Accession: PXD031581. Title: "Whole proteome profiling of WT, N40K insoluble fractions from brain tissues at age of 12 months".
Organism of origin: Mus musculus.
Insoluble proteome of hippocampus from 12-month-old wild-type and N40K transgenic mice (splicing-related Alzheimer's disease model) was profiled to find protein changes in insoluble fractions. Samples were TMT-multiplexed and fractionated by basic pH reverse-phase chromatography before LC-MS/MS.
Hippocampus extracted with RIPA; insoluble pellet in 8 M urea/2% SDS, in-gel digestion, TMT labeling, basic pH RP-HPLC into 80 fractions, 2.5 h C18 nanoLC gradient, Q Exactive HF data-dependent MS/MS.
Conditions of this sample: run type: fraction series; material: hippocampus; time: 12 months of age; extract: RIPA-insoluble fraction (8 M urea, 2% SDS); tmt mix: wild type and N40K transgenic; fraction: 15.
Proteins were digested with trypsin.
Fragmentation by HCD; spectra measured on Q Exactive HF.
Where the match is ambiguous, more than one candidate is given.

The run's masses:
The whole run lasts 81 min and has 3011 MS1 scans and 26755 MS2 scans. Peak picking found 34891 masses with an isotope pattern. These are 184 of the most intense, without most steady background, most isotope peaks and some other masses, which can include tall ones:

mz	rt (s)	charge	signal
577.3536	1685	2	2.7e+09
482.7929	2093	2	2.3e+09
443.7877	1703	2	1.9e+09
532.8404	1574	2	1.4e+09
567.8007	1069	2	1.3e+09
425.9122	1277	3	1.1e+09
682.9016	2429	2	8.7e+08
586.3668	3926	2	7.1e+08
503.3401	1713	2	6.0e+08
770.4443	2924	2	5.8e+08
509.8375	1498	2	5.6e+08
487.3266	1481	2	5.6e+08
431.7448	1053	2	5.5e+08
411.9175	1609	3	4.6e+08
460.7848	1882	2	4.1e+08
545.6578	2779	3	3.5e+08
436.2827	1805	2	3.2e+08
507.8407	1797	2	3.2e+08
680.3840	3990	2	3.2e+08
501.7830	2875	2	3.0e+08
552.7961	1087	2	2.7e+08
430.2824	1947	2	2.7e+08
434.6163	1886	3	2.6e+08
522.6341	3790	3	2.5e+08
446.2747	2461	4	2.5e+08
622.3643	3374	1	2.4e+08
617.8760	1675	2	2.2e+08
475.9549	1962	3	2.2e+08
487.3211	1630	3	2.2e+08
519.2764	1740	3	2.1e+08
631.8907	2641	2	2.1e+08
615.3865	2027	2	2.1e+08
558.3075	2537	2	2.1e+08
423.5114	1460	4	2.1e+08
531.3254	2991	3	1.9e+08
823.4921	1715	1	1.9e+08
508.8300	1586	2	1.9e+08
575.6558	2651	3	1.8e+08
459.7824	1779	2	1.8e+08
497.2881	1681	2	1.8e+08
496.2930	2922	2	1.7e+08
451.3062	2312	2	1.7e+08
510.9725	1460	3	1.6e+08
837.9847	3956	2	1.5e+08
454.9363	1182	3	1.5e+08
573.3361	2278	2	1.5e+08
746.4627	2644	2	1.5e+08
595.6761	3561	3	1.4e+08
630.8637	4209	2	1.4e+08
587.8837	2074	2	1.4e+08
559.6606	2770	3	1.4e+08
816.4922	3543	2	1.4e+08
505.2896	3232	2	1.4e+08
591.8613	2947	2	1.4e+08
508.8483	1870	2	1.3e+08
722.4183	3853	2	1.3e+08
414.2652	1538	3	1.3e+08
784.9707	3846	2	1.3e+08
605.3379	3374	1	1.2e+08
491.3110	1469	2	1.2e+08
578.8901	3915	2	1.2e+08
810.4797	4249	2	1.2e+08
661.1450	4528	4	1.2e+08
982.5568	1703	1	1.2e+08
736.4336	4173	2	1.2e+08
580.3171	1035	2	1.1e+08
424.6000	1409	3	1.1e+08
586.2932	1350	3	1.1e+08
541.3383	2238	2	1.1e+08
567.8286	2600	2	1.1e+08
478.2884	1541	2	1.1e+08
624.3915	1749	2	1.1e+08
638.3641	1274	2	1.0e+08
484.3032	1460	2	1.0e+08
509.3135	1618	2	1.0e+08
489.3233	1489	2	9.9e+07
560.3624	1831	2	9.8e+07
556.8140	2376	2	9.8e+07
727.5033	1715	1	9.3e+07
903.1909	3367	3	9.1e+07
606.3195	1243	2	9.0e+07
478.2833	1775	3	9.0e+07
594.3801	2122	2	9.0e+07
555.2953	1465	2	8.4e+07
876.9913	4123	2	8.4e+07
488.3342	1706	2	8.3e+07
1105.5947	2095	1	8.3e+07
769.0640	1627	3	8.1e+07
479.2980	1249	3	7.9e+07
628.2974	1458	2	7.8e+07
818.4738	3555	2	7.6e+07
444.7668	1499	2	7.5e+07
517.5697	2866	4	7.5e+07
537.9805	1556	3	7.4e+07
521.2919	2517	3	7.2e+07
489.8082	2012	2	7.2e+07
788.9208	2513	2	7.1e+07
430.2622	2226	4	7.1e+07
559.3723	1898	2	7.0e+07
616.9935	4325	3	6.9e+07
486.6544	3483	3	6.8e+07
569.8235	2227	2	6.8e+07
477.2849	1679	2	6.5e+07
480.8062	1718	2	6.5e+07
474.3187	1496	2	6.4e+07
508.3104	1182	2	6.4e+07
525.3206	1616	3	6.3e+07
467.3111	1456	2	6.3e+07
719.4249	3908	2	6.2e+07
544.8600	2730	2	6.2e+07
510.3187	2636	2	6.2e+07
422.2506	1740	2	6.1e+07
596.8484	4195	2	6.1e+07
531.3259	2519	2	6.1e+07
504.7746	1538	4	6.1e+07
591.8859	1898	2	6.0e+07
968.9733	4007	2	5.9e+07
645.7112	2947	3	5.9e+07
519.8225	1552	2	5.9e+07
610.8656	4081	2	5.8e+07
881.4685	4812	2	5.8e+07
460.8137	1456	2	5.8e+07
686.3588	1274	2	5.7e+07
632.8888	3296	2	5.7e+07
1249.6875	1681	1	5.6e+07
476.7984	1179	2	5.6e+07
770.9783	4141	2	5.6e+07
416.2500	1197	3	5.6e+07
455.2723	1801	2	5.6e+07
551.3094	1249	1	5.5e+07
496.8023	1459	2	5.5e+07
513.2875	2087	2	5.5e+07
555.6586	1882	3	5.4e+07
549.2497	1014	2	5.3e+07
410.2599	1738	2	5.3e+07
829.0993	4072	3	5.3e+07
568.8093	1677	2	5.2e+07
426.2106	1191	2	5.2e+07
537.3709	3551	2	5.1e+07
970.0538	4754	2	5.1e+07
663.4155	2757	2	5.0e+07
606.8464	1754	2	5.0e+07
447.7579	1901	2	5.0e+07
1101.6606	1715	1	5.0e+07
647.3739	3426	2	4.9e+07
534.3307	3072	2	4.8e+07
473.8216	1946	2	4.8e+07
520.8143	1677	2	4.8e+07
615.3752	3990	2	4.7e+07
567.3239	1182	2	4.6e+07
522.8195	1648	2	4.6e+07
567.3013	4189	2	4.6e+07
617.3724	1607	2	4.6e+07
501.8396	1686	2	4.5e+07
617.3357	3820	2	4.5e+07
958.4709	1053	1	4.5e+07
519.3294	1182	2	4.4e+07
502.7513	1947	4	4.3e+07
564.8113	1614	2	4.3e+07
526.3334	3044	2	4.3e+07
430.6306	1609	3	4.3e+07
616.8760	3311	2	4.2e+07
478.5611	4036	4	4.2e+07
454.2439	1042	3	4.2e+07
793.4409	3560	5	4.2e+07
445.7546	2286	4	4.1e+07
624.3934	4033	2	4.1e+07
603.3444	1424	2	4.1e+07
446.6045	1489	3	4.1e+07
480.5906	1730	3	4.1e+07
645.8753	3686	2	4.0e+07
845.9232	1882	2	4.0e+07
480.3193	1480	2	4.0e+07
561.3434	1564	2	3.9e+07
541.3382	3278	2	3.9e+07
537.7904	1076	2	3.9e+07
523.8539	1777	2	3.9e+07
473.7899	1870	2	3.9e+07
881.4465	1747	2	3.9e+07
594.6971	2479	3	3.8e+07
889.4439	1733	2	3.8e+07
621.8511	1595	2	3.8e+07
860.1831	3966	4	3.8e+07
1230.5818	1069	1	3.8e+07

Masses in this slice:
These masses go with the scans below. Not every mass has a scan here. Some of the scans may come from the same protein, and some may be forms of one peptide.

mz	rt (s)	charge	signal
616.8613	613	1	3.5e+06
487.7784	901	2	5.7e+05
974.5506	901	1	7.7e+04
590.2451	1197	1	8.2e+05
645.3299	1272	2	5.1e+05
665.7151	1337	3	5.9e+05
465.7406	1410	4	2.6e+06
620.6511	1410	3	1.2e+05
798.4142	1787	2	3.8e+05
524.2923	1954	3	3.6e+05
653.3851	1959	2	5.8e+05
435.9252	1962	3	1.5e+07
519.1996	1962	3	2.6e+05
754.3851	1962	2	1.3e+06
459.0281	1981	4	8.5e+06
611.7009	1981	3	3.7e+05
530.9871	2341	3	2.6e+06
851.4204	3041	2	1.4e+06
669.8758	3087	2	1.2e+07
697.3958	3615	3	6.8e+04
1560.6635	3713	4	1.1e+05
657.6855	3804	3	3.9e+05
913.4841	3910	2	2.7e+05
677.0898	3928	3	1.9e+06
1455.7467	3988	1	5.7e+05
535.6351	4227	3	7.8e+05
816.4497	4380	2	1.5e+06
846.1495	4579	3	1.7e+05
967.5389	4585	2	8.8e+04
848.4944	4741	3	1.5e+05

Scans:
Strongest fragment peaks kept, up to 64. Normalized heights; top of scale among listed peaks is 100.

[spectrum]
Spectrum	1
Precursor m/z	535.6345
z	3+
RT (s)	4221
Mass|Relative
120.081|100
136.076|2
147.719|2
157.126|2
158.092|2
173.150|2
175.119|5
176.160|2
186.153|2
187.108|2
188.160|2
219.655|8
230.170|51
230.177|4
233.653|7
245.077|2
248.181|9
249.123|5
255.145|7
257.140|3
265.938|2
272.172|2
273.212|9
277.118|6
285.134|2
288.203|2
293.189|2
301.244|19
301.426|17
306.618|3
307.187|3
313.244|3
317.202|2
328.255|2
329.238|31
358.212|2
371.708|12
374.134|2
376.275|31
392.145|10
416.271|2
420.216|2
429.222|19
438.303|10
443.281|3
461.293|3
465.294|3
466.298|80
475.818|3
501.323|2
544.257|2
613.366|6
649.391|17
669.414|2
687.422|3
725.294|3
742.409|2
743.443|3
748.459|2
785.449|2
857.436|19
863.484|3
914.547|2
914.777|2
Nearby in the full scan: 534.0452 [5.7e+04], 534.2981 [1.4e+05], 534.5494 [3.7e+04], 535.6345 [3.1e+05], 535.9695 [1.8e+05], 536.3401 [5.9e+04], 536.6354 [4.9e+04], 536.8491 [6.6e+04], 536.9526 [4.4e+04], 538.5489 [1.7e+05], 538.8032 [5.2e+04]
Peptide: [+229.1629]-VHFEDVLC[+57.0215]K[+229.1629], 99%
Source protein: Protein Niban 2 (Niban2, Q8R1F1)
Assigned peaks: Imm-F 120.081, whole tag 230.170, b2^2+ 233.653, internal-ED 245.077, internal-FE-CO 249.123, internal-HF-CO 257.140, internal-FE 277.118, internal-HF 285.134, a1 301.244, b3^2+ 307.187, b1 329.238, b4^2+ 371.708, internal-FED-H2O 374.134, y1 376.275, internal-FED 392.145, b5-H2O^2+ 420.216, b5^2+ 429.222, a2 438.303, b2 466.298, b3 613.366, y3 649.391, b4 742.409, y4 748.459, b5 857.436, y5 863.484

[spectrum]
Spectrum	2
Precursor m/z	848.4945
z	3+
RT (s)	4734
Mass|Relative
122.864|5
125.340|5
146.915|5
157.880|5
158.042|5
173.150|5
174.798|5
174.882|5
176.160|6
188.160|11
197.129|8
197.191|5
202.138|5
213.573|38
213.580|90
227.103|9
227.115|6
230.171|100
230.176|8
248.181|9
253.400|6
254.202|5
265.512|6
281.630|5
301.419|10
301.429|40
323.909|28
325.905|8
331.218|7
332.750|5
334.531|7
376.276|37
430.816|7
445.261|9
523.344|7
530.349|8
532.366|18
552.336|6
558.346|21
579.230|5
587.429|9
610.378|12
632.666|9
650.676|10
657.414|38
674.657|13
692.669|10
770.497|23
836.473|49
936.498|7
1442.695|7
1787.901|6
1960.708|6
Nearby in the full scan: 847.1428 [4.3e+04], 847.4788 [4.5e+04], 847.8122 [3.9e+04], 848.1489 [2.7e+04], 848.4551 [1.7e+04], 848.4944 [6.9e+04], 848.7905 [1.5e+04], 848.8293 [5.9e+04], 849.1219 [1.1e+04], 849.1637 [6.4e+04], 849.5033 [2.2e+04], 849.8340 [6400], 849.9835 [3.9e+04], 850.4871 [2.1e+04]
Peptide: [+229.1629]-TGGLVISRPVLQQEPESFK[+229.1629], 99%
Source protein: StAR-related lipid transfer protein 13 (Stard13, Q923Q2)
Assigned peaks: whole tag 230.171, b1 331.218, y1 376.276, b3 445.261, y2 523.344, a4 530.349, b4 558.346, y3 610.378, b5 657.414, b6 770.497, y5 836.473

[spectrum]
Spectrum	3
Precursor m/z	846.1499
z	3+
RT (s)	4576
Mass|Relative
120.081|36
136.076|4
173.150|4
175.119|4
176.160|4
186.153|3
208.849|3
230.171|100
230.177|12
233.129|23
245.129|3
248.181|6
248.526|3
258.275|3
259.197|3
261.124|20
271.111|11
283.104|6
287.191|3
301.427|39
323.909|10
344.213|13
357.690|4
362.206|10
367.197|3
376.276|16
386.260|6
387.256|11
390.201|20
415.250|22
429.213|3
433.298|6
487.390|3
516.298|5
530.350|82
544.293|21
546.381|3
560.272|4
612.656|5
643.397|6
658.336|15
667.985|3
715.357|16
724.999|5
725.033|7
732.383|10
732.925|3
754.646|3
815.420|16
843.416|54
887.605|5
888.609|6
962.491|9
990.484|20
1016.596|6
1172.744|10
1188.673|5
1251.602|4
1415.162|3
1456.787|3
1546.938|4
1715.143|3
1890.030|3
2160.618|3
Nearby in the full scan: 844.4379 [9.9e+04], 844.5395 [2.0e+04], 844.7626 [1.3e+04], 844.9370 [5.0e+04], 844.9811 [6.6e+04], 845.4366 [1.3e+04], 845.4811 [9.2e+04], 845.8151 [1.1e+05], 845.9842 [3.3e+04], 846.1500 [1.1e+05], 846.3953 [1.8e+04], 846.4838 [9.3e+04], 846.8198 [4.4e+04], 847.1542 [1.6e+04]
Peptide: [+229.1629]-GGAENGQFPYLGEVK[+229.1629]PGK[+229.1629] picked at isotope +1, 99%
Source protein: Membrane-associated guanylate kinase, WW and PDZ domain-containing protein 2 (Magi2, A0A0G2JE00)
Assigned peaks: Imm-F 120.081, Imm-Y 136.076, whole tag 230.171, internal-PY-CO 233.129, internal-FP 245.129, a1 259.197, internal-PY 261.124, b1 287.191, b2 344.213, y1 376.276, a3 387.256, b3 415.250, y2 433.298, a4 516.298, y3 530.350, b4 544.293, internal-PYLGE 560.272, internal-GEVK[+229.1629] 643.397, b5 658.336, b6 715.357, a7 815.420, b7 843.416, y4 887.605, y4 isotope 888.609, a8 962.491, b8 990.484, y7 1172.744

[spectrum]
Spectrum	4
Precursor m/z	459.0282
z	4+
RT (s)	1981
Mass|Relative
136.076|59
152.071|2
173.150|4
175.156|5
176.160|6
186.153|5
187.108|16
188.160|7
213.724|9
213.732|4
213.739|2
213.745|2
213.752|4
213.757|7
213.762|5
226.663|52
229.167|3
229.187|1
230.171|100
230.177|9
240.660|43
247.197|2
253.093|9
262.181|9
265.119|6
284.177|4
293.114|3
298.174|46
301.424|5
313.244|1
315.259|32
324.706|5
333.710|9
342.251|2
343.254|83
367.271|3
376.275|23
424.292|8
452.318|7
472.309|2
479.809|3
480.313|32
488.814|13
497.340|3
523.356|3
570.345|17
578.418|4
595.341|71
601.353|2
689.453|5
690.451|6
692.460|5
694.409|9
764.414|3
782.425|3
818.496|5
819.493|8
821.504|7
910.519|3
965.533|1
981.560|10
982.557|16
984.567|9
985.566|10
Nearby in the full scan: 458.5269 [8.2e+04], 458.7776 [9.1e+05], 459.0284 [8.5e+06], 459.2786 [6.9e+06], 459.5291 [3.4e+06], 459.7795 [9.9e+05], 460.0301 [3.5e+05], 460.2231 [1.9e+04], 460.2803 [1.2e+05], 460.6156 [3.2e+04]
Peptide: [+229.1629]-LHDVYENK[+229.1629]K[+229.1629], 99%
Source protein: Serine/threonine-protein kinase BRSK1 (Brsk1, Q5RJI5) (or a close relative)
Assigned peaks: Imm-Y 136.076, whole tag 230.171, b2^2+ 240.660, internal-HD 253.093, internal-YE-CO 265.119, internal-YE 293.114, b3^2+ 298.174, a1 315.259, b1 343.254, y2^2+ 367.271, y1 376.275, y3^2+ 424.292, a2 452.318, internal-NK[+229.1629] 472.309, y4-H2O^2+ 479.809, b2 480.313, y4^2+ 488.814, y5^2+ 570.345, b3 595.341, internal-ENK[+229.1629] 601.353, b4 694.409, internal-YENK[+229.1629] 764.414

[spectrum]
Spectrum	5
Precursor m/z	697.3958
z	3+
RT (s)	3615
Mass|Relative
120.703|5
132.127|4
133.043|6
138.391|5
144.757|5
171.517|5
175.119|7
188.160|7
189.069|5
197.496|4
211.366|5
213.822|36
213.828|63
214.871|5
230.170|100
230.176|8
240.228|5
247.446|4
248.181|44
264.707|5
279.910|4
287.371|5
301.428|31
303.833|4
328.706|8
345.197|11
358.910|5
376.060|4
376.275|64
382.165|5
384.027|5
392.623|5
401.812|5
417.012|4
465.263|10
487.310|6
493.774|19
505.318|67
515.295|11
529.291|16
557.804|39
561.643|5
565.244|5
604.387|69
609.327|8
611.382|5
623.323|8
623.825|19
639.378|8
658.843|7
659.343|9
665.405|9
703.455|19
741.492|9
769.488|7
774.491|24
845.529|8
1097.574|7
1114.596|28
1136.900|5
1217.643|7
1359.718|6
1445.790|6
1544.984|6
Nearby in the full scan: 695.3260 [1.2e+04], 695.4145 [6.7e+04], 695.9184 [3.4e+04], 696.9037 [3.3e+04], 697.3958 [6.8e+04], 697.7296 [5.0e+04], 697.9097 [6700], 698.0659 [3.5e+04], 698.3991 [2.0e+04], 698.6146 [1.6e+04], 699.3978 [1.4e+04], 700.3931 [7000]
Peptide: [+229.1629]-RAAQLC[+57.0215]GAGMAAVVEK[+229.1629], 99%
Source protein: Hexokinase-1 (Hk1, P17710)
Assigned peaks: Imm-C(cam) 133.043, internal-GM 189.069, whole tag 230.170, b4^2+ 328.706, y1 376.275, b6^2+ 465.263, y2-H2O 487.310, b7^2+ 493.774, y2 505.318, b8^2+ 529.291, b9^2+ 557.804, y3 604.387, b10^2+ 623.323, b4-NH3 639.378, b11^2+ 658.843, b11^2+ isotope 659.343, y4 703.455, a5 741.492, b5 769.488, y5 774.491, y6 845.529, b9-NH3 1097.574, b9 1114.596

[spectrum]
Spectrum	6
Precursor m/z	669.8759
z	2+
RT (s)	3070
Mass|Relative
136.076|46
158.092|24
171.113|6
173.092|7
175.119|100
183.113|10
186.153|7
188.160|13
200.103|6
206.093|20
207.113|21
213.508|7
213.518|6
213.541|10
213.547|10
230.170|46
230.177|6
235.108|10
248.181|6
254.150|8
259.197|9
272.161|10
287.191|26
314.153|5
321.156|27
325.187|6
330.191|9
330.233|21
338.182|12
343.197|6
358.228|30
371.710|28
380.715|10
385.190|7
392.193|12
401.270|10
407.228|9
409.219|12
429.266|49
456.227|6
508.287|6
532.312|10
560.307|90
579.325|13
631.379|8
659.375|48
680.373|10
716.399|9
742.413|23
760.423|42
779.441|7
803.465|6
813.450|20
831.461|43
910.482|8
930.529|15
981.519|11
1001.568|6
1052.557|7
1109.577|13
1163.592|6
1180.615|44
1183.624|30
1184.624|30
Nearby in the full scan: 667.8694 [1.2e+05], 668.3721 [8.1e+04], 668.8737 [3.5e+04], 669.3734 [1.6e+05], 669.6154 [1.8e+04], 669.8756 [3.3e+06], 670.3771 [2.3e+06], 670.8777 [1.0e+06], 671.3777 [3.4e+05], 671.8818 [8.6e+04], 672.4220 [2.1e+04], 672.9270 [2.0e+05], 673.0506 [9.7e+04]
Peptide: [+229.1629]-GAAMVTAVAYR, 99%
Source protein: Hexokinase-1 (Hk1, P17710) (or a close relative)
Assigned peaks: Imm-Y 136.076, y1-NH3 158.092, internal-AV 171.113, internal-TA 173.092, y1 175.119, internal-AY-CO 207.113, whole tag 230.170, internal-AY 235.108, internal-VTA-H2O 254.150, a1 259.197, internal-VTA 272.161, b1 287.191, y2-NH3 321.156, a2 330.233, y2 338.182, internal-TAVA 343.197, b2 358.228, y3-NH3 392.193, a3 401.270, y3 409.219, b3 429.266, y4 508.287, a4 532.312, b4 560.307, y5 579.325, a5 631.379, b5 659.375, y6 680.373, b6-H2O 742.413, b6 760.423, y7 779.441, a7 803.465, b7-H2O 813.450, b7 831.461, y8 910.482, b8 930.529, y9 981.519, b9 1001.568, y10 1052.557

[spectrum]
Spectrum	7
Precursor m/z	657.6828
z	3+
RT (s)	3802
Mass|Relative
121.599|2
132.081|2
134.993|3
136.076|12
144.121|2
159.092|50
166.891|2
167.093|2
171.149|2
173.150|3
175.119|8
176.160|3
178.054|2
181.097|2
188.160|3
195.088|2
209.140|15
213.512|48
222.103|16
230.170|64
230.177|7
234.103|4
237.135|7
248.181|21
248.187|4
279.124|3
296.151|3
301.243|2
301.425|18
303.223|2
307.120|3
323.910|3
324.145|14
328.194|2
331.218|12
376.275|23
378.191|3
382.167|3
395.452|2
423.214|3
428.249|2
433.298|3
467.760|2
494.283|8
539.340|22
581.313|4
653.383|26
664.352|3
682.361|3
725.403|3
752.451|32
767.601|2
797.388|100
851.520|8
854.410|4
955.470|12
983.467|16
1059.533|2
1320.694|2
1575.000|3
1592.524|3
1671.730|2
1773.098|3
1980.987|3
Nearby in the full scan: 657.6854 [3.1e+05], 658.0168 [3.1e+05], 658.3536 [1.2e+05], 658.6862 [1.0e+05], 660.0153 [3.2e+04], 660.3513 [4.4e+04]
Peptide: [+229.1629]-TYSTDWHVVNYK[+229.1629], 99%
Source protein: Dedicator of cytokinesis protein 11 (Dock11, A2AF47)
Assigned peaks: Imm-Y 136.076, Imm-W 159.092, internal-HV-CO 209.140, whole tag 230.170, internal-HV 237.135, internal-WH-CO 296.151, a1 303.223, internal-WH 324.145, b1 331.218, y1 376.275, internal-WHV 423.214, b2 494.283, y2 539.340, b3 581.313, y3 653.383, b4-H2O 664.352, b4 682.361, y4 752.451, b5 797.388, y5 851.520, a6 955.470, b6 983.467

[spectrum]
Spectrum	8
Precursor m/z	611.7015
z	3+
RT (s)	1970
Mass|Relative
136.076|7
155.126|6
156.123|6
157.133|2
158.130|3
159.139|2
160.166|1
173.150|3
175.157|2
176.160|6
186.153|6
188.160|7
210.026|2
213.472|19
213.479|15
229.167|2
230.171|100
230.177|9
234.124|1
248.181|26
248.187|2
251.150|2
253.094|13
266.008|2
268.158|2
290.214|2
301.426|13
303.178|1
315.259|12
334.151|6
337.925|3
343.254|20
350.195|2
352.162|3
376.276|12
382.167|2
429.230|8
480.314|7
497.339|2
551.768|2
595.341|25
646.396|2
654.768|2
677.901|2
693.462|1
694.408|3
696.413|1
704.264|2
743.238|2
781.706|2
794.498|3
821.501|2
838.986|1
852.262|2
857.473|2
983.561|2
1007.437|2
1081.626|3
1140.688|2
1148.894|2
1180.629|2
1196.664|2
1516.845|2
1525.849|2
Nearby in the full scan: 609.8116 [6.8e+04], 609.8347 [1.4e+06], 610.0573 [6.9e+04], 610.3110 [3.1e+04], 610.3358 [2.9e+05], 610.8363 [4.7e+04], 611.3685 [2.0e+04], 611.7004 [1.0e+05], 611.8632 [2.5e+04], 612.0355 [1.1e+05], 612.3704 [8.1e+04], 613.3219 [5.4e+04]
The same neutral mass as scan 4, in a different charge state and at about the same time. Recurring here: scan 4's b1, b2, b3, b4 and y1.
Peptide: [+229.1629]-LHDVYENK[+229.1629]K[+229.1629], 98%
Source protein: Serine/threonine-protein kinase BRSK1 (Brsk1, Q5RJI5) (or a close relative)
Assigned peaks: Imm-Y 136.076, whole tag 230.171, a1 315.259, b1 343.254, internal-HDV 352.162, y1 376.276, b2 480.314, b3 595.341, b4 694.408, b5 857.473

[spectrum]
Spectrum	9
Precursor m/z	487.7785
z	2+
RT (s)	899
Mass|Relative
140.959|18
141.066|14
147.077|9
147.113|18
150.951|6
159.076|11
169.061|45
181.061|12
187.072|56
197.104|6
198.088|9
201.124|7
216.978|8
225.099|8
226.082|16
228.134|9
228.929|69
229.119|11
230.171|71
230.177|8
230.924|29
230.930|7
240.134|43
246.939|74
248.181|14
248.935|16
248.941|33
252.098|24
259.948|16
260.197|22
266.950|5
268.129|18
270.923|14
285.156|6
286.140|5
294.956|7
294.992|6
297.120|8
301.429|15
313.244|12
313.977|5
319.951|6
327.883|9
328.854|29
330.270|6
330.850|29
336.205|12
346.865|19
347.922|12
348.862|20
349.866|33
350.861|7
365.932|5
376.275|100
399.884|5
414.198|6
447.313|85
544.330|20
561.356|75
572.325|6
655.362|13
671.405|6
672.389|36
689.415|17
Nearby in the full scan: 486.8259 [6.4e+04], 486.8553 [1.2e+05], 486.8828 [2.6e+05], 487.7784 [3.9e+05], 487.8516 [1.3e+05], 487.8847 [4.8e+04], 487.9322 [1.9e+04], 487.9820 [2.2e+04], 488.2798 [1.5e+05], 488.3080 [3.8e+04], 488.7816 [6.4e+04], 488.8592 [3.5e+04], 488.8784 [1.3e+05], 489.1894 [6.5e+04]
Peptide: EGVQNAK[+229.1629], 98%
Source protein: Hexokinase-1 (Hk1, P17710)
Assigned peaks: a2 159.076, b2-H2O 169.061, b2 187.072, whole tag 230.171, b3-H2O 268.129, internal-GVQ 285.156, b3 286.140, y1 376.275, b4 414.198, y2 447.313, y3-NH3 544.330, y3 561.356, y4-H2O 671.405, y4-NH3 672.389, y4 689.415

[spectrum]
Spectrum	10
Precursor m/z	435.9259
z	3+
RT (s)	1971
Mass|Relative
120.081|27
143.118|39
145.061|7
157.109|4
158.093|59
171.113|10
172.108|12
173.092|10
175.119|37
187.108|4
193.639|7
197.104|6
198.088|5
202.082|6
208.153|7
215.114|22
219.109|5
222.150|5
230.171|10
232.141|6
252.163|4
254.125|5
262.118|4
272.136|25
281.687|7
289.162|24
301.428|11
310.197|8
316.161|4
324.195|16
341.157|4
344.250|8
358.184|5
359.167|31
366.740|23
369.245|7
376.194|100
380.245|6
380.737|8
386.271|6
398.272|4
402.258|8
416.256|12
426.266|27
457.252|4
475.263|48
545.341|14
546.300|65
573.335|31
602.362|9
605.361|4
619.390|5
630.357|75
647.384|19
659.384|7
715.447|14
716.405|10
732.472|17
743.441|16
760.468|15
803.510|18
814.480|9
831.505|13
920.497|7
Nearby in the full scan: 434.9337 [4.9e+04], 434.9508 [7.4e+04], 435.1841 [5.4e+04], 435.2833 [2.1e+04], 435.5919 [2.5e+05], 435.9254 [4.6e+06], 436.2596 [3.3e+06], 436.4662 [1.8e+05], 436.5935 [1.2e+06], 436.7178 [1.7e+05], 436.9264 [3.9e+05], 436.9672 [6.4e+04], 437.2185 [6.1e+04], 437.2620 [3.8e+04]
Peptide: [+229.1629]-RGFGIAVSGGR, 99%
Source protein: Tight junction protein 2 (Tjp2, Q9Z0U1)
Assigned peaks: Imm-F 120.081, internal-GI-CO 143.118, internal-SG 145.061, y1-H2O 157.109, y1-NH3 158.093, internal-GI 171.113, y1 175.119, internal-VS 187.108, b1^2+ 193.639, internal-SGG 202.082, y2-NH3 215.114, b2^2+ 222.150, whole tag 230.171, y2 232.141, internal-GFG 262.118, y3-NH3 272.136, y3 289.162, b4^2+ 324.195, y4-H2O 358.184, y4-NH3 359.167, y4 376.194, b5^2+ 380.737, b1 386.271, b6^2+ 416.256, b2-NH3 426.266, y5-H2O 457.252, y5 475.263, y6 546.300, b3-NH3 573.335, a4 619.390, b4-NH3 630.357, b4 647.384, y7 659.384, y8 716.405, a5 732.472, b5-NH3 743.441, b5 760.468, a6 803.510, b6-NH3 814.480, b6 831.505, y10 920.497

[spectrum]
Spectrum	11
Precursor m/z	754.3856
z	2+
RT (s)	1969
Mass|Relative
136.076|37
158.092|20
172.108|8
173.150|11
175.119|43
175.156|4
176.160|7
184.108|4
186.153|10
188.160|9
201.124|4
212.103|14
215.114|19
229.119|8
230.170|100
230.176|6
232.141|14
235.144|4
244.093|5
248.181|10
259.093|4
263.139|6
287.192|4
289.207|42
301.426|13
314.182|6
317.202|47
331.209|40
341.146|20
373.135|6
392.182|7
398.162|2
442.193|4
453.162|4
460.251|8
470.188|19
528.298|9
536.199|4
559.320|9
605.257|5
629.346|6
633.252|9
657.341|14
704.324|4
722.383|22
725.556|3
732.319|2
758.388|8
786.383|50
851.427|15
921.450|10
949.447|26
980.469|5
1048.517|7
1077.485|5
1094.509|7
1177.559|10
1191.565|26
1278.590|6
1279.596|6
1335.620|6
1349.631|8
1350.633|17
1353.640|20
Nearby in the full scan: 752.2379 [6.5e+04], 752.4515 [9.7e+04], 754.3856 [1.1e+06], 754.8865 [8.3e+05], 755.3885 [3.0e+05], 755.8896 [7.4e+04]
Peptide: [+229.1629]-SPNEEYVEVGR, 99%
Source protein: cAMP-dependent protein kinase type I-beta regulatory subunit (Prkar1b, P12849)
Assigned peaks: Imm-Y 136.076, y1-NH3 158.092, y1 175.119, internal-PN-CO 184.108, internal-VE-CO 201.124, internal-PN 212.103, y2-NH3 215.114, internal-VE 229.119, whole tag 230.170, y2 232.141, internal-YV-CO 235.144, internal-NE 244.093, internal-EE 259.093, internal-YV 263.139, a1 289.207, y3-NH3 314.182, b1 317.202, y3 331.209, internal-PNE 341.146, internal-NEE 373.135, internal-EYV 392.182, y4 460.251, internal-PNEE 470.188, b3 528.298, internal-NEEY 536.199, y5 559.320, a4 629.346, internal-PNEEY 633.252, b4 657.341, y6 722.383, internal-PNEEYV 732.319, a5 758.388, b5 786.383, y7 851.427, a6 921.450, b6 949.447, y8 980.469, b7 1048.517, y9-NH3 1077.485, y9 1094.509, b8 1177.559, y10 1191.565

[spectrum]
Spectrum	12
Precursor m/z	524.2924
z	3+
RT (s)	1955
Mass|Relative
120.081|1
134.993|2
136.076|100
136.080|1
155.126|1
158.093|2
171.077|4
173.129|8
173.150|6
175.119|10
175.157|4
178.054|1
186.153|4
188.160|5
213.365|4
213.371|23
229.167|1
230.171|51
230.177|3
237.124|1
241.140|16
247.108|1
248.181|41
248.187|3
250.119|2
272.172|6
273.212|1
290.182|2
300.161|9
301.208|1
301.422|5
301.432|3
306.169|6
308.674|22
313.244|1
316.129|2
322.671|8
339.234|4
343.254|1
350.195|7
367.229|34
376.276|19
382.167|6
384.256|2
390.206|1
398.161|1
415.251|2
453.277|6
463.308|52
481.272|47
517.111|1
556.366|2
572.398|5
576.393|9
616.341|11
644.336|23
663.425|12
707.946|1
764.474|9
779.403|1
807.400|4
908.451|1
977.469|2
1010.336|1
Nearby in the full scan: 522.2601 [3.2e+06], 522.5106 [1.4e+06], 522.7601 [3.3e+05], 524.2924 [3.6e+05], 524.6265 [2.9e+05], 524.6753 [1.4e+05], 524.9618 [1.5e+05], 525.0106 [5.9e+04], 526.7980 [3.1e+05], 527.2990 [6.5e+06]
Peptide: [+229.1629]-HNYYTSISK[+229.1629], 99%
Source protein: Phosphoglycerate mutase 2 (Pgam2, O70250)
Assigned peaks: Imm-Y 136.076, whole tag 230.171, b2^2+ 241.140, b3^2+ 322.671, a1 339.234, b1 367.229, y1 376.276, a2 453.277, y2 463.308, b2 481.272, y3 576.393, a3 616.341, b3 644.336, y4 663.425, y5 764.474, a4 779.403, b4 807.400, b5 908.451, b6-H2O 977.469

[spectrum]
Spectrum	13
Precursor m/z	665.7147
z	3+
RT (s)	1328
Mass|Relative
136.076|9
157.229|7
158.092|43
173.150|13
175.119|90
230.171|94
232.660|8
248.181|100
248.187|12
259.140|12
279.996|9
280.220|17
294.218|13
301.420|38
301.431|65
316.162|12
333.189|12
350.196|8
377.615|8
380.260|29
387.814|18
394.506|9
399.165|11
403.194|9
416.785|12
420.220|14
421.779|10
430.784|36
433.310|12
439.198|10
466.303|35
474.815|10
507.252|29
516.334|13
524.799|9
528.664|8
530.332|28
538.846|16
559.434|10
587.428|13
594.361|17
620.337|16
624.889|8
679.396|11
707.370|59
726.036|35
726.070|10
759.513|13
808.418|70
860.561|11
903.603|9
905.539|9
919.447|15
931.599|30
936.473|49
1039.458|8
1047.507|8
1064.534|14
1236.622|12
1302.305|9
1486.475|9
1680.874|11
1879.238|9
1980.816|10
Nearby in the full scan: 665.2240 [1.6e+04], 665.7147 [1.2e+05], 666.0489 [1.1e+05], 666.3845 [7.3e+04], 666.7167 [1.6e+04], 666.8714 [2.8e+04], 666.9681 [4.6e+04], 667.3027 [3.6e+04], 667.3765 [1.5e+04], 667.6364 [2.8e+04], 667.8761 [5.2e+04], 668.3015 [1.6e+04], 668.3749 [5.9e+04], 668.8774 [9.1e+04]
Peptide: [+229.1629]-K[+229.1629]ATTAQQTSLSSGTR, 99%
Source protein: SURP and G-patch domain-containing protein 2 (Sugp2, Q8CH09)
Assigned peaks: y1-NH3 158.092, y1 175.119, whole tag 230.171, y2-NH3 259.140, b1^2+ 294.218, y3-NH3 316.162, y3 333.189, b3^2+ 380.260, y4-NH3 403.194, y4 420.220, b4-H2O^2+ 421.779, b4^2+ 430.784, b5^2+ 466.303, y5 507.252, b6^2+ 530.332, a1 559.434, b1 587.428, b7^2+ 594.361, y6 620.337, b9-H2O^2+ 679.396, y7 707.370, b3 759.513, y8 808.418, b4 860.561, a5 903.603, y9-NH3 919.447, b5 931.599, y9 936.473, y10-NH3 1047.507, y10 1064.534, y12 1236.622

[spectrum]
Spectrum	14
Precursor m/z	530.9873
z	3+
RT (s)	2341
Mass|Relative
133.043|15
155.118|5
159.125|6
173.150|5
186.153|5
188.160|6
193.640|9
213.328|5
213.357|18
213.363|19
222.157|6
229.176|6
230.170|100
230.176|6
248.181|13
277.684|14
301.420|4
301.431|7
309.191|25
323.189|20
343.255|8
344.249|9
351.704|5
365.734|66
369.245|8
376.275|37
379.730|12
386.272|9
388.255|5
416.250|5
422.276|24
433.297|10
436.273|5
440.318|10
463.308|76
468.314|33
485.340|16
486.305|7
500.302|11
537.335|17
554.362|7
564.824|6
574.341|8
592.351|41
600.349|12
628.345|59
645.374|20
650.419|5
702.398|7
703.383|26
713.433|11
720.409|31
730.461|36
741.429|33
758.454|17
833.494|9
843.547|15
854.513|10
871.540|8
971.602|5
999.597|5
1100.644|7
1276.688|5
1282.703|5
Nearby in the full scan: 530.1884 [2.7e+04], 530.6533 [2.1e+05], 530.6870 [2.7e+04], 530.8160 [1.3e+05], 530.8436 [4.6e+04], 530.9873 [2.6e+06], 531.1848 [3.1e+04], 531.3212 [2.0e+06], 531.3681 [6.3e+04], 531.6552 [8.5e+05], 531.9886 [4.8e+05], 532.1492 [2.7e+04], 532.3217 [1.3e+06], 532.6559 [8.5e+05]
Peptide: [+229.1629]-RVC[+57.0215]LIQESK[+229.1629], 99%
Source protein: SURP and G-patch domain-containing protein 2 (Sugp2, Q8CH09)
Assigned peaks: Imm-C(cam) 133.043, b1^2+ 193.640, whole tag 230.170, b3^2+ 323.189, y4-H2O^2+ 351.704, y1 376.275, b4^2+ 379.730, b1 386.272, b5^2+ 436.273, y2 463.308, b2-NH3 468.314, b2 485.340, b6^2+ 500.302, b7^2+ 564.824, y3-H2O 574.341, y3 592.351, b3-NH3 628.345, b3 645.374, y4-H2O 702.398, y4-NH3 703.383, y4 720.409, a4 730.461, b4-NH3 741.429, b4 758.454, y5 833.494, a5 843.547, b5-NH3 854.513, b5 871.540, a6 971.602, b6 999.597

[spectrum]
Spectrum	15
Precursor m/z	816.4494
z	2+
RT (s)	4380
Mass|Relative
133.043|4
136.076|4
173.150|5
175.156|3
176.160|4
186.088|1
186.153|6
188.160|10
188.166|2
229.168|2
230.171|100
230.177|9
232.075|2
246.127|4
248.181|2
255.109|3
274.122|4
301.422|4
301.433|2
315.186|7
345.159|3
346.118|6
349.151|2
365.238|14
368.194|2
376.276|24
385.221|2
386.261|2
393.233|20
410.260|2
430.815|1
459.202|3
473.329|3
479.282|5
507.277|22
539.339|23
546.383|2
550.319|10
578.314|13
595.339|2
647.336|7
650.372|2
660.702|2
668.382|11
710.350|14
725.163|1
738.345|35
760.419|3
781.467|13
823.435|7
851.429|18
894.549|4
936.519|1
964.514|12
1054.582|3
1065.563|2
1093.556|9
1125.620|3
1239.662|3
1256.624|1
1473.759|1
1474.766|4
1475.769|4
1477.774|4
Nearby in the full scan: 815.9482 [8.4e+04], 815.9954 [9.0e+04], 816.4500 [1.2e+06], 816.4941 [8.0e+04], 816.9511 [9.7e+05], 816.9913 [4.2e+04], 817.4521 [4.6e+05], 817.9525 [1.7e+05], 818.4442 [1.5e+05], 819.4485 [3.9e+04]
Peptide: [+229.1629]-YNAC[+57.0215]ILEYK[+229.1629], 99%
Source protein: DNA damage-binding protein 1 (Ddb1, Q3U1J4)
Assigned peaks: Imm-C(cam) 133.043, Imm-Y 136.076, internal-NA 186.088, whole tag 230.171, internal-AC[+57.0215] 232.075, internal-C[+57.0215]I-CO 246.127, internal-C[+57.0215]I 274.122, internal-AC[+57.0215]I 345.159, internal-NAC[+57.0215] 346.118, a1 365.238, y1 376.276, b1 393.233, internal-NAC[+57.0215]I 459.202, a2 479.282, b2 507.277, y2 539.339, a3 550.319, b3 578.314, y3-H2O 650.372, y3 668.382, a4 710.350, b4 738.345, y4 781.467, a5 823.435, b5 851.429, y5 894.549, a6 936.519, b6 964.514, y6 1054.582, a7 1065.563, b7 1093.556, y7 1125.620, y8 1239.662, b8 1256.624

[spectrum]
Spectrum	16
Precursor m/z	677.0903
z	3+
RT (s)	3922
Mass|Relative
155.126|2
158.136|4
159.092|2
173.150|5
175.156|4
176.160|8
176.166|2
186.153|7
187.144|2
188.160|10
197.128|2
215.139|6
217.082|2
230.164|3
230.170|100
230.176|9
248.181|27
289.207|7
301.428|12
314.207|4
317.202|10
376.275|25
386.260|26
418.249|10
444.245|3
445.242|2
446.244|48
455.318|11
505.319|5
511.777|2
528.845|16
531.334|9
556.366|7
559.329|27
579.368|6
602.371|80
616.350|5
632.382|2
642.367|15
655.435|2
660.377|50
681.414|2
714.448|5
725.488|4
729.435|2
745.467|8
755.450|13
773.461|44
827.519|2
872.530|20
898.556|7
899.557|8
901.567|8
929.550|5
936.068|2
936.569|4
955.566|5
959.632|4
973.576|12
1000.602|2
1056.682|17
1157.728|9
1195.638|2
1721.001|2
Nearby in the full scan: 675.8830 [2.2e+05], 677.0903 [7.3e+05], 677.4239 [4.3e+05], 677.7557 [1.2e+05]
Peptide: [+229.1629]-SEITLVTPK[+229.1629]PEK[+229.1629], 99%
Source protein: Coatomer subunit gamma-2 (Copg2, Q9QXK3)
Assigned peaks: internal-IT-CO 187.144, internal-IT-H2O 197.128, internal-IT 215.139, whole tag 230.170, a1 289.207, internal-TLV 314.207, b1 317.202, y1 376.275, a2 418.249, b2 446.244, internal-PK[+229.1629] 455.318, y2 505.319, y5^2+ 528.845, a3 531.334, internal-TPK[+229.1629] 556.366, b3 559.329, y6^2+ 579.368, y3 602.371, a4 632.382, b4-H2O 642.367, internal-VTPK[+229.1629] 655.435, b4 660.377, internal-PK[+229.1629]PE 681.414, b9^2+ 714.448, a5 745.467, b5-H2O 755.450, b5 773.461, b6 872.530, b7-H2O 955.566, y4 959.632, b7 973.576, y5 1056.682, y6 1157.728

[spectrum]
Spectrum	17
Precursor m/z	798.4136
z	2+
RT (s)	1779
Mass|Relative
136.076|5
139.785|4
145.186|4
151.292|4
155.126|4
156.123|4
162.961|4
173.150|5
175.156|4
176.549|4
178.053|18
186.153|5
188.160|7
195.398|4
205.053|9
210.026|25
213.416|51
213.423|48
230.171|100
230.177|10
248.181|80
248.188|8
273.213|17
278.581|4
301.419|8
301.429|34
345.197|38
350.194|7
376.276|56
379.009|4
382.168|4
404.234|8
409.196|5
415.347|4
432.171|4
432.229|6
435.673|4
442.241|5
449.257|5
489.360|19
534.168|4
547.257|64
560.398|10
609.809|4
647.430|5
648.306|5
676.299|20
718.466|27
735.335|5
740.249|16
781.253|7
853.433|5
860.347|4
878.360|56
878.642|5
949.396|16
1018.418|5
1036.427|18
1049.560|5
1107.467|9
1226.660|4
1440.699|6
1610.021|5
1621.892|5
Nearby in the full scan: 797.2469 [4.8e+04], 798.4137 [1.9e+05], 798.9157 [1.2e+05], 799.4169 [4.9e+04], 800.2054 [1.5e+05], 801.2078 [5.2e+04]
Peptide: [+229.1629]-DSDESDASALK[+229.1629], 99%
Source protein: Dedicator of cytokinesis protein 11 (Dock11, A2AF47)
Assigned peaks: whole tag 230.171, b1 345.197, y1 376.276, a2 404.234, b2 432.229, y2 489.360, b3 547.257, y3 560.398, y4 647.430, a4 648.306, b4 676.299, y5 718.466, b6-H2O 860.347, b6 878.360, b7 949.396, b8-H2O 1018.418, b8 1036.427, y8 1049.560, b9 1107.467

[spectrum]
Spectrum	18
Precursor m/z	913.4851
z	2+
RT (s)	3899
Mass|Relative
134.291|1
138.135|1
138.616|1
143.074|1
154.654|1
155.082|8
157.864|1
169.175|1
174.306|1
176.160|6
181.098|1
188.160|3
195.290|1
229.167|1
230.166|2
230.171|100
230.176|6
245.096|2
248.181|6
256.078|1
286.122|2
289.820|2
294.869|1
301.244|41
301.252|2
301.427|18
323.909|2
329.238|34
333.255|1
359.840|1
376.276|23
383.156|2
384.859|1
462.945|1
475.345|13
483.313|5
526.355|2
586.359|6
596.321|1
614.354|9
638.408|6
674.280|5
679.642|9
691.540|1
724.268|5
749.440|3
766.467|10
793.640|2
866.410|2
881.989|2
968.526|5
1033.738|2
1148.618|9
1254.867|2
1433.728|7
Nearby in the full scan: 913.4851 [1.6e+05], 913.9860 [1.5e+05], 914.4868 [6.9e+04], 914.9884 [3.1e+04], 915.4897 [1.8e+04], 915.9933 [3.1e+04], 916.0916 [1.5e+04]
Peptide: [+229.1629]-VPGMPM[+15.9949]SDQYVK[+229.1629], 98%
Source protein: AP-3 complex subunit delta-1 (Ap3d1, O54774)
Assigned peaks: whole tag 230.171, internal-PGM 286.122, a1 301.244, b1 329.238, y1 376.276, y2 475.345, b3 483.313, a4 586.359, b4 614.354, y3 638.408, y4-NH3 749.440, y4 766.467, y6 968.526, y8-CH4SO 1148.618, y11-CH4SO 1433.728

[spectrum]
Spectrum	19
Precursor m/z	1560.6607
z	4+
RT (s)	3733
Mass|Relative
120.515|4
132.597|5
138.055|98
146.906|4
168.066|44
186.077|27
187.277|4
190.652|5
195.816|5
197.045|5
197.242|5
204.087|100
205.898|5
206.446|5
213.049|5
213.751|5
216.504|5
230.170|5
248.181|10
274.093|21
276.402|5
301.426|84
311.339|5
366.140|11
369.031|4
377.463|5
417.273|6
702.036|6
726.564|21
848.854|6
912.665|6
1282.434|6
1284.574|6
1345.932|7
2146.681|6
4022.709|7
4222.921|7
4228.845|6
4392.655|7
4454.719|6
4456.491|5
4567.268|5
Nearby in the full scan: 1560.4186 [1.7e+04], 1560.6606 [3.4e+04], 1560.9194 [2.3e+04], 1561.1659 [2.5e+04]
Peptide: unidentified

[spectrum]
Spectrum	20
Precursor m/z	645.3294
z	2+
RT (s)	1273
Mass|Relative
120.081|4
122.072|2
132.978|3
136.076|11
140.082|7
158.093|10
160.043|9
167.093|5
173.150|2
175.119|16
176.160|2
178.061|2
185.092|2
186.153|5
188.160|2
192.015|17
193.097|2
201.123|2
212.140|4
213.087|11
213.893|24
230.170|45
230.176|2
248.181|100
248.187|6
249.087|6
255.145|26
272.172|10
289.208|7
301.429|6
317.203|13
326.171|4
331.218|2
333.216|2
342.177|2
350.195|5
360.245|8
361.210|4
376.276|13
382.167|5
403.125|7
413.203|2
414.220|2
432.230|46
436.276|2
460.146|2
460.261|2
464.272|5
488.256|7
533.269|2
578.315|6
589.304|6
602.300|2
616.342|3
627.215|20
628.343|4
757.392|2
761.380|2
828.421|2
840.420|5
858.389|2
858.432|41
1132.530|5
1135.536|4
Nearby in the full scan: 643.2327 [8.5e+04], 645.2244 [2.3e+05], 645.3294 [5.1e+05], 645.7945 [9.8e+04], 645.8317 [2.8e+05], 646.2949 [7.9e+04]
Peptide: [+229.1629]-SDPDLSSSPR, 99%
Source protein: Serine/threonine-protein kinase BRSK1 (Brsk1, Q5RJI5)
Assigned peaks: y1-NH3 158.093, y1 175.119, whole tag 230.170, y2-NH3 255.145, y2 272.172, a1 289.208, b1 317.203, internal-PDL 326.171, y3-NH3 342.177, internal-PDLS 413.203, b2-H2O 414.220, b2 432.230, y5 533.269, y6-H2O 628.343, b5 757.392, y7 761.380, y8-H2O 840.420, y8 858.432

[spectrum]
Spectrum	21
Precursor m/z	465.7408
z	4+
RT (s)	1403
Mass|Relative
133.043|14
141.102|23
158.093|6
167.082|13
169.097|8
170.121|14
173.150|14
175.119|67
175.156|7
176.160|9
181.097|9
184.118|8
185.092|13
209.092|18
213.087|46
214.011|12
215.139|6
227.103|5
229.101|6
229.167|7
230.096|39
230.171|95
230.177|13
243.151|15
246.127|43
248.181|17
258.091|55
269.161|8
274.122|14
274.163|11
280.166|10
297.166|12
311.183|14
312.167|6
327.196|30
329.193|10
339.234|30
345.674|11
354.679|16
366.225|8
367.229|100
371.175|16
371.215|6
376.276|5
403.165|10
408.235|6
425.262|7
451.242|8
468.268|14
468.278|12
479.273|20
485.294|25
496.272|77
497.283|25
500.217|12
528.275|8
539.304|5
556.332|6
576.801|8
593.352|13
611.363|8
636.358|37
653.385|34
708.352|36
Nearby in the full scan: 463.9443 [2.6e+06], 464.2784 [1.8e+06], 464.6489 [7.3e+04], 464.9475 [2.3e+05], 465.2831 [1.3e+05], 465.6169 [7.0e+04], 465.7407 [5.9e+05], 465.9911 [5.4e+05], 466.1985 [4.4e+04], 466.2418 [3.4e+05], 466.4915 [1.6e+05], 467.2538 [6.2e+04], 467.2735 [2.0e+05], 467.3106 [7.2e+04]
Peptide: [+229.1629]-HEPDPC[+57.0215]LEPAPGRR, 99%
Source protein: Serine/threonine-protein kinase BRSK1 (Brsk1, Q5RJI5)
Assigned peaks: Imm-C(cam) 133.043, internal-PA-CO 141.102, y1-NH3 158.093, internal-PA 169.097, y1 175.119, b1^2+ 184.118, internal-PD-CO 185.092, internal-EP-H2O 209.092, internal-PD 213.087, internal-EP 227.103, internal-PC[+57.0215]-CO 230.096, whole tag 230.171, y4^2+ 243.151, internal-C[+57.0215]L-CO 246.127, internal-PC[+57.0215] 258.091, internal-C[+57.0215]L 274.122, b3^2+ 297.166, internal-PGR 311.183, y6^2+ 327.196, a1 339.234, b4-H2O^2+ 345.674, b4^2+ 354.679, b1 367.229, internal-PC[+57.0215]L 371.175, y3-NH3 371.215, internal-C[+57.0215]LE 403.165, y4-NH3 468.268, a2 468.278, internal-PAPGR 479.273, y4 485.294, b2 496.272, internal-PC[+57.0215]LE 500.217, y9^2+ 528.275, y5-NH3 539.304, y5 556.332, y10^2+ 576.801, y6-NH3 636.358, y6 653.385, b4 708.352

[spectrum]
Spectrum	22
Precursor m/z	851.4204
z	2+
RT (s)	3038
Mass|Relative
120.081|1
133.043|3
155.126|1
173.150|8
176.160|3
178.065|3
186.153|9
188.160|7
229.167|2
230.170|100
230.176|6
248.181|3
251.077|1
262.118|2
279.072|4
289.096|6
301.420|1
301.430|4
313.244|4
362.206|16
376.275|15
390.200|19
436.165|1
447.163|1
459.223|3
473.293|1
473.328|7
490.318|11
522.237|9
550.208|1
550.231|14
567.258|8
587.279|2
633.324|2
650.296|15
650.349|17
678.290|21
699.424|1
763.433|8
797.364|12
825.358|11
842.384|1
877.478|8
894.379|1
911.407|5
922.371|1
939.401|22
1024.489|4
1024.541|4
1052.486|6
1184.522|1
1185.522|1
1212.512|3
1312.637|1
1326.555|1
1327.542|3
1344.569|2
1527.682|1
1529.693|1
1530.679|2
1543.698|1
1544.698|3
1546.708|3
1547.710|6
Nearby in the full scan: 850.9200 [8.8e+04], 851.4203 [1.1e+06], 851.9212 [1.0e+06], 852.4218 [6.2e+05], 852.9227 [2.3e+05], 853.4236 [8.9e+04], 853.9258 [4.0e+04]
Peptide: [+229.1629]-C[+57.0215]C[+57.0215]QFNLC[+57.0215]NK[+229.1629], 99%
Source protein: CD59A glycoprotein (Cd59a, O55186)
Assigned peaks: Imm-F 120.081, Imm-C(cam) 133.043, whole tag 230.170, internal-FN 262.118, internal-C[+57.0215]Q 289.096, a1 362.206, y1 376.275, b1 390.200, internal-C[+57.0215]QF 436.165, y2-NH3 473.293, y2 490.318, a2 522.237, internal-C[+57.0215]QFN 550.208, b2 550.231, y3-NH3 633.324, a3 650.296, y3 650.349, b3 678.290, y4 763.433, a4 797.364, b4 825.358, y5 877.478, a5 911.407, b5-NH3 922.371, b5 939.401, a6 1024.489, y6 1024.541, b6 1052.486, a7 1184.522, a7 isotope 1185.522, b7 1212.512, y8 1312.637, b8 1326.555

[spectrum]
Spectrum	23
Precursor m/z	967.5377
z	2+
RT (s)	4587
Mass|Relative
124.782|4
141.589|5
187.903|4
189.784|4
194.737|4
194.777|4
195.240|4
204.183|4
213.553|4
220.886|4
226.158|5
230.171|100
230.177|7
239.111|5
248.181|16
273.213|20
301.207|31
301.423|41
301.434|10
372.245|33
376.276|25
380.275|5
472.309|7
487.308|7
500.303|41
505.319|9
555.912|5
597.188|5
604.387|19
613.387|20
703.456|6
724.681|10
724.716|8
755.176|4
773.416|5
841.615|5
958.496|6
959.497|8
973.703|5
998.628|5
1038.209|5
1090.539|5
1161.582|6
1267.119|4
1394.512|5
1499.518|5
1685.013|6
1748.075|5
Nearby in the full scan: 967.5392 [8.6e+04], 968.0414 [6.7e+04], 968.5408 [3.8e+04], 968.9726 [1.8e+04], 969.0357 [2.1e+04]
Relative to scan 5, this peptide measures about 156.10 Da lighter. Shared peaks include scan 5's y1, y2, y3 and y4. Moved by the same mass: scan 5's b5 to 613.387 (b4 here), b9 to 958.496 (b8 here).
Peptide: [+229.1629]-AAQLC[+57.0215]GAGMAAVVEK[+229.1629], 99%
Source protein: Hexokinase-1 (Hk1, P17710)
Assigned peaks: whole tag 230.171, a1 273.213, b1 301.207, b2 372.245, y1 376.276, a3 472.309, y2-H2O 487.308, b3 500.303, y2 505.319, y3 604.387, b4 613.387, y4 703.456, b5 773.416, b8 958.496

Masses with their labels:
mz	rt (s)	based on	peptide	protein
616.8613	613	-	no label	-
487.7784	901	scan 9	EGVQNAK[+229.1629]	Hk1
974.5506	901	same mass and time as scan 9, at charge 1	EGVQNAK[+229.1629]	Hk1
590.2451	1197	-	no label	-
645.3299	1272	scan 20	[+229.1629]-SDPDLSSSPR	Brsk1
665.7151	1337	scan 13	[+229.1629]-K[+229.1629]ATTAQQTSLSSGTR	Sugp2
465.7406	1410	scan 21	[+229.1629]-HEPDPC[+57.0215]LEPAPGRR	Brsk1
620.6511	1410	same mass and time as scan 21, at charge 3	[+229.1629]-HEPDPC[+57.0215]LEPAPGRR	Brsk1
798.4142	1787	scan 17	[+229.1629]-DSDESDASALK[+229.1629]	Dock11
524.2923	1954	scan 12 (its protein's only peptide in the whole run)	[+229.1629]-HNYYTSISK[+229.1629]	Pgam2 (rests on one peptide)
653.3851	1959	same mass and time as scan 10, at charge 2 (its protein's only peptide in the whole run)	[+229.1629]-RGFGIAVSGGR	Tjp2 (rests on one peptide)
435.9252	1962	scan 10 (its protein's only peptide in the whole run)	[+229.1629]-RGFGIAVSGGR	Tjp2 (rests on one peptide)
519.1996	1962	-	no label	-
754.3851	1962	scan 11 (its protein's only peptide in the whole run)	[+229.1629]-SPNEEYVEVGR	Prkar1b (rests on one peptide)
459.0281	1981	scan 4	[+229.1629]-LHDVYENK[+229.1629]K[+229.1629]	Brsk1 (or a close relative)
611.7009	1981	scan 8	[+229.1629]-LHDVYENK[+229.1629]K[+229.1629]	Brsk1 (or a close relative)
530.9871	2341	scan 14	[+229.1629]-RVC[+57.0215]LIQESK[+229.1629]	Sugp2
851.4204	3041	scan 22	[+229.1629]-C[+57.0215]C[+57.0215]QFNLC[+57.0215]NK[+229.1629]	Cd59a
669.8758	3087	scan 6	[+229.1629]-GAAMVTAVAYR	Hk1 (or a close relative)
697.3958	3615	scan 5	[+229.1629]-RAAQLC[+57.0215]GAGMAAVVEK[+229.1629]	Hk1
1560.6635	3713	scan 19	no label	-
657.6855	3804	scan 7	[+229.1629]-TYSTDWHVVNYK[+229.1629]	Dock11
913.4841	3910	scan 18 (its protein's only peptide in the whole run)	[+229.1629]-VPGMPM[+15.9949]SDQYVK[+229.1629]	Ap3d1 (rests on one peptide)
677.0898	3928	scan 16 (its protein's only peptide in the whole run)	[+229.1629]-SEITLVTPK[+229.1629]PEK[+229.1629]	Copg2 (rests on one peptide)
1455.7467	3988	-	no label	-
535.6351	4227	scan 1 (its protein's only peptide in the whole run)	[+229.1629]-VHFEDVLC[+57.0215]K[+229.1629]	Niban2 (rests on one peptide)
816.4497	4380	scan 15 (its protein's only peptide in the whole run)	[+229.1629]-YNAC[+57.0215]ILEYK[+229.1629]	Ddb1 (rests on one peptide)
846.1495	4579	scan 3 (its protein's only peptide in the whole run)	[+229.1629]-GGAENGQFPYLGEVK[+229.1629]PGK[+229.1629] picked at isotope +1	Magi2 (rests on one peptide)
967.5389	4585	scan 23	[+229.1629]-AAQLC[+57.0215]GAGMAAVVEK[+229.1629]	Hk1
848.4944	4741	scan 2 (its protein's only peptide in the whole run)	[+229.1629]-TGGLVISRPVLQQEPESFK[+229.1629]	Stard13 (rests on one peptide)

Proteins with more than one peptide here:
- Scans 4, 8, 20 and 21: 3 peptides of Serine/threonine-protein kinase BRSK1 (Brsk1, Q5RJI5). These scans cover residues 96-104, 290-303 and 751-760 of its 778 residues. 1 of the peptides could also come from a close relative.
- Scans 5, 6, 9 and 23: 4 peptides of Hexokinase-1 (Hk1, P17710). These scans cover residues 403-409, 508-518 and 885-900 of its 974 residues. 1 of the peptides could also come from a close relative.
- Scans 7 and 17: 2 peptides of Dedicator of cytokinesis protein 11 (Dock11, A2AF47). These scans cover residues 107-118 and 672-682 of its 2073 residues.
- Scans 13 and 14: 2 peptides of SURP and G-patch domain-containing protein 2 (Sugp2, Q8CH09). These scans cover residues 678-692 and 953-961 of its 1067 residues.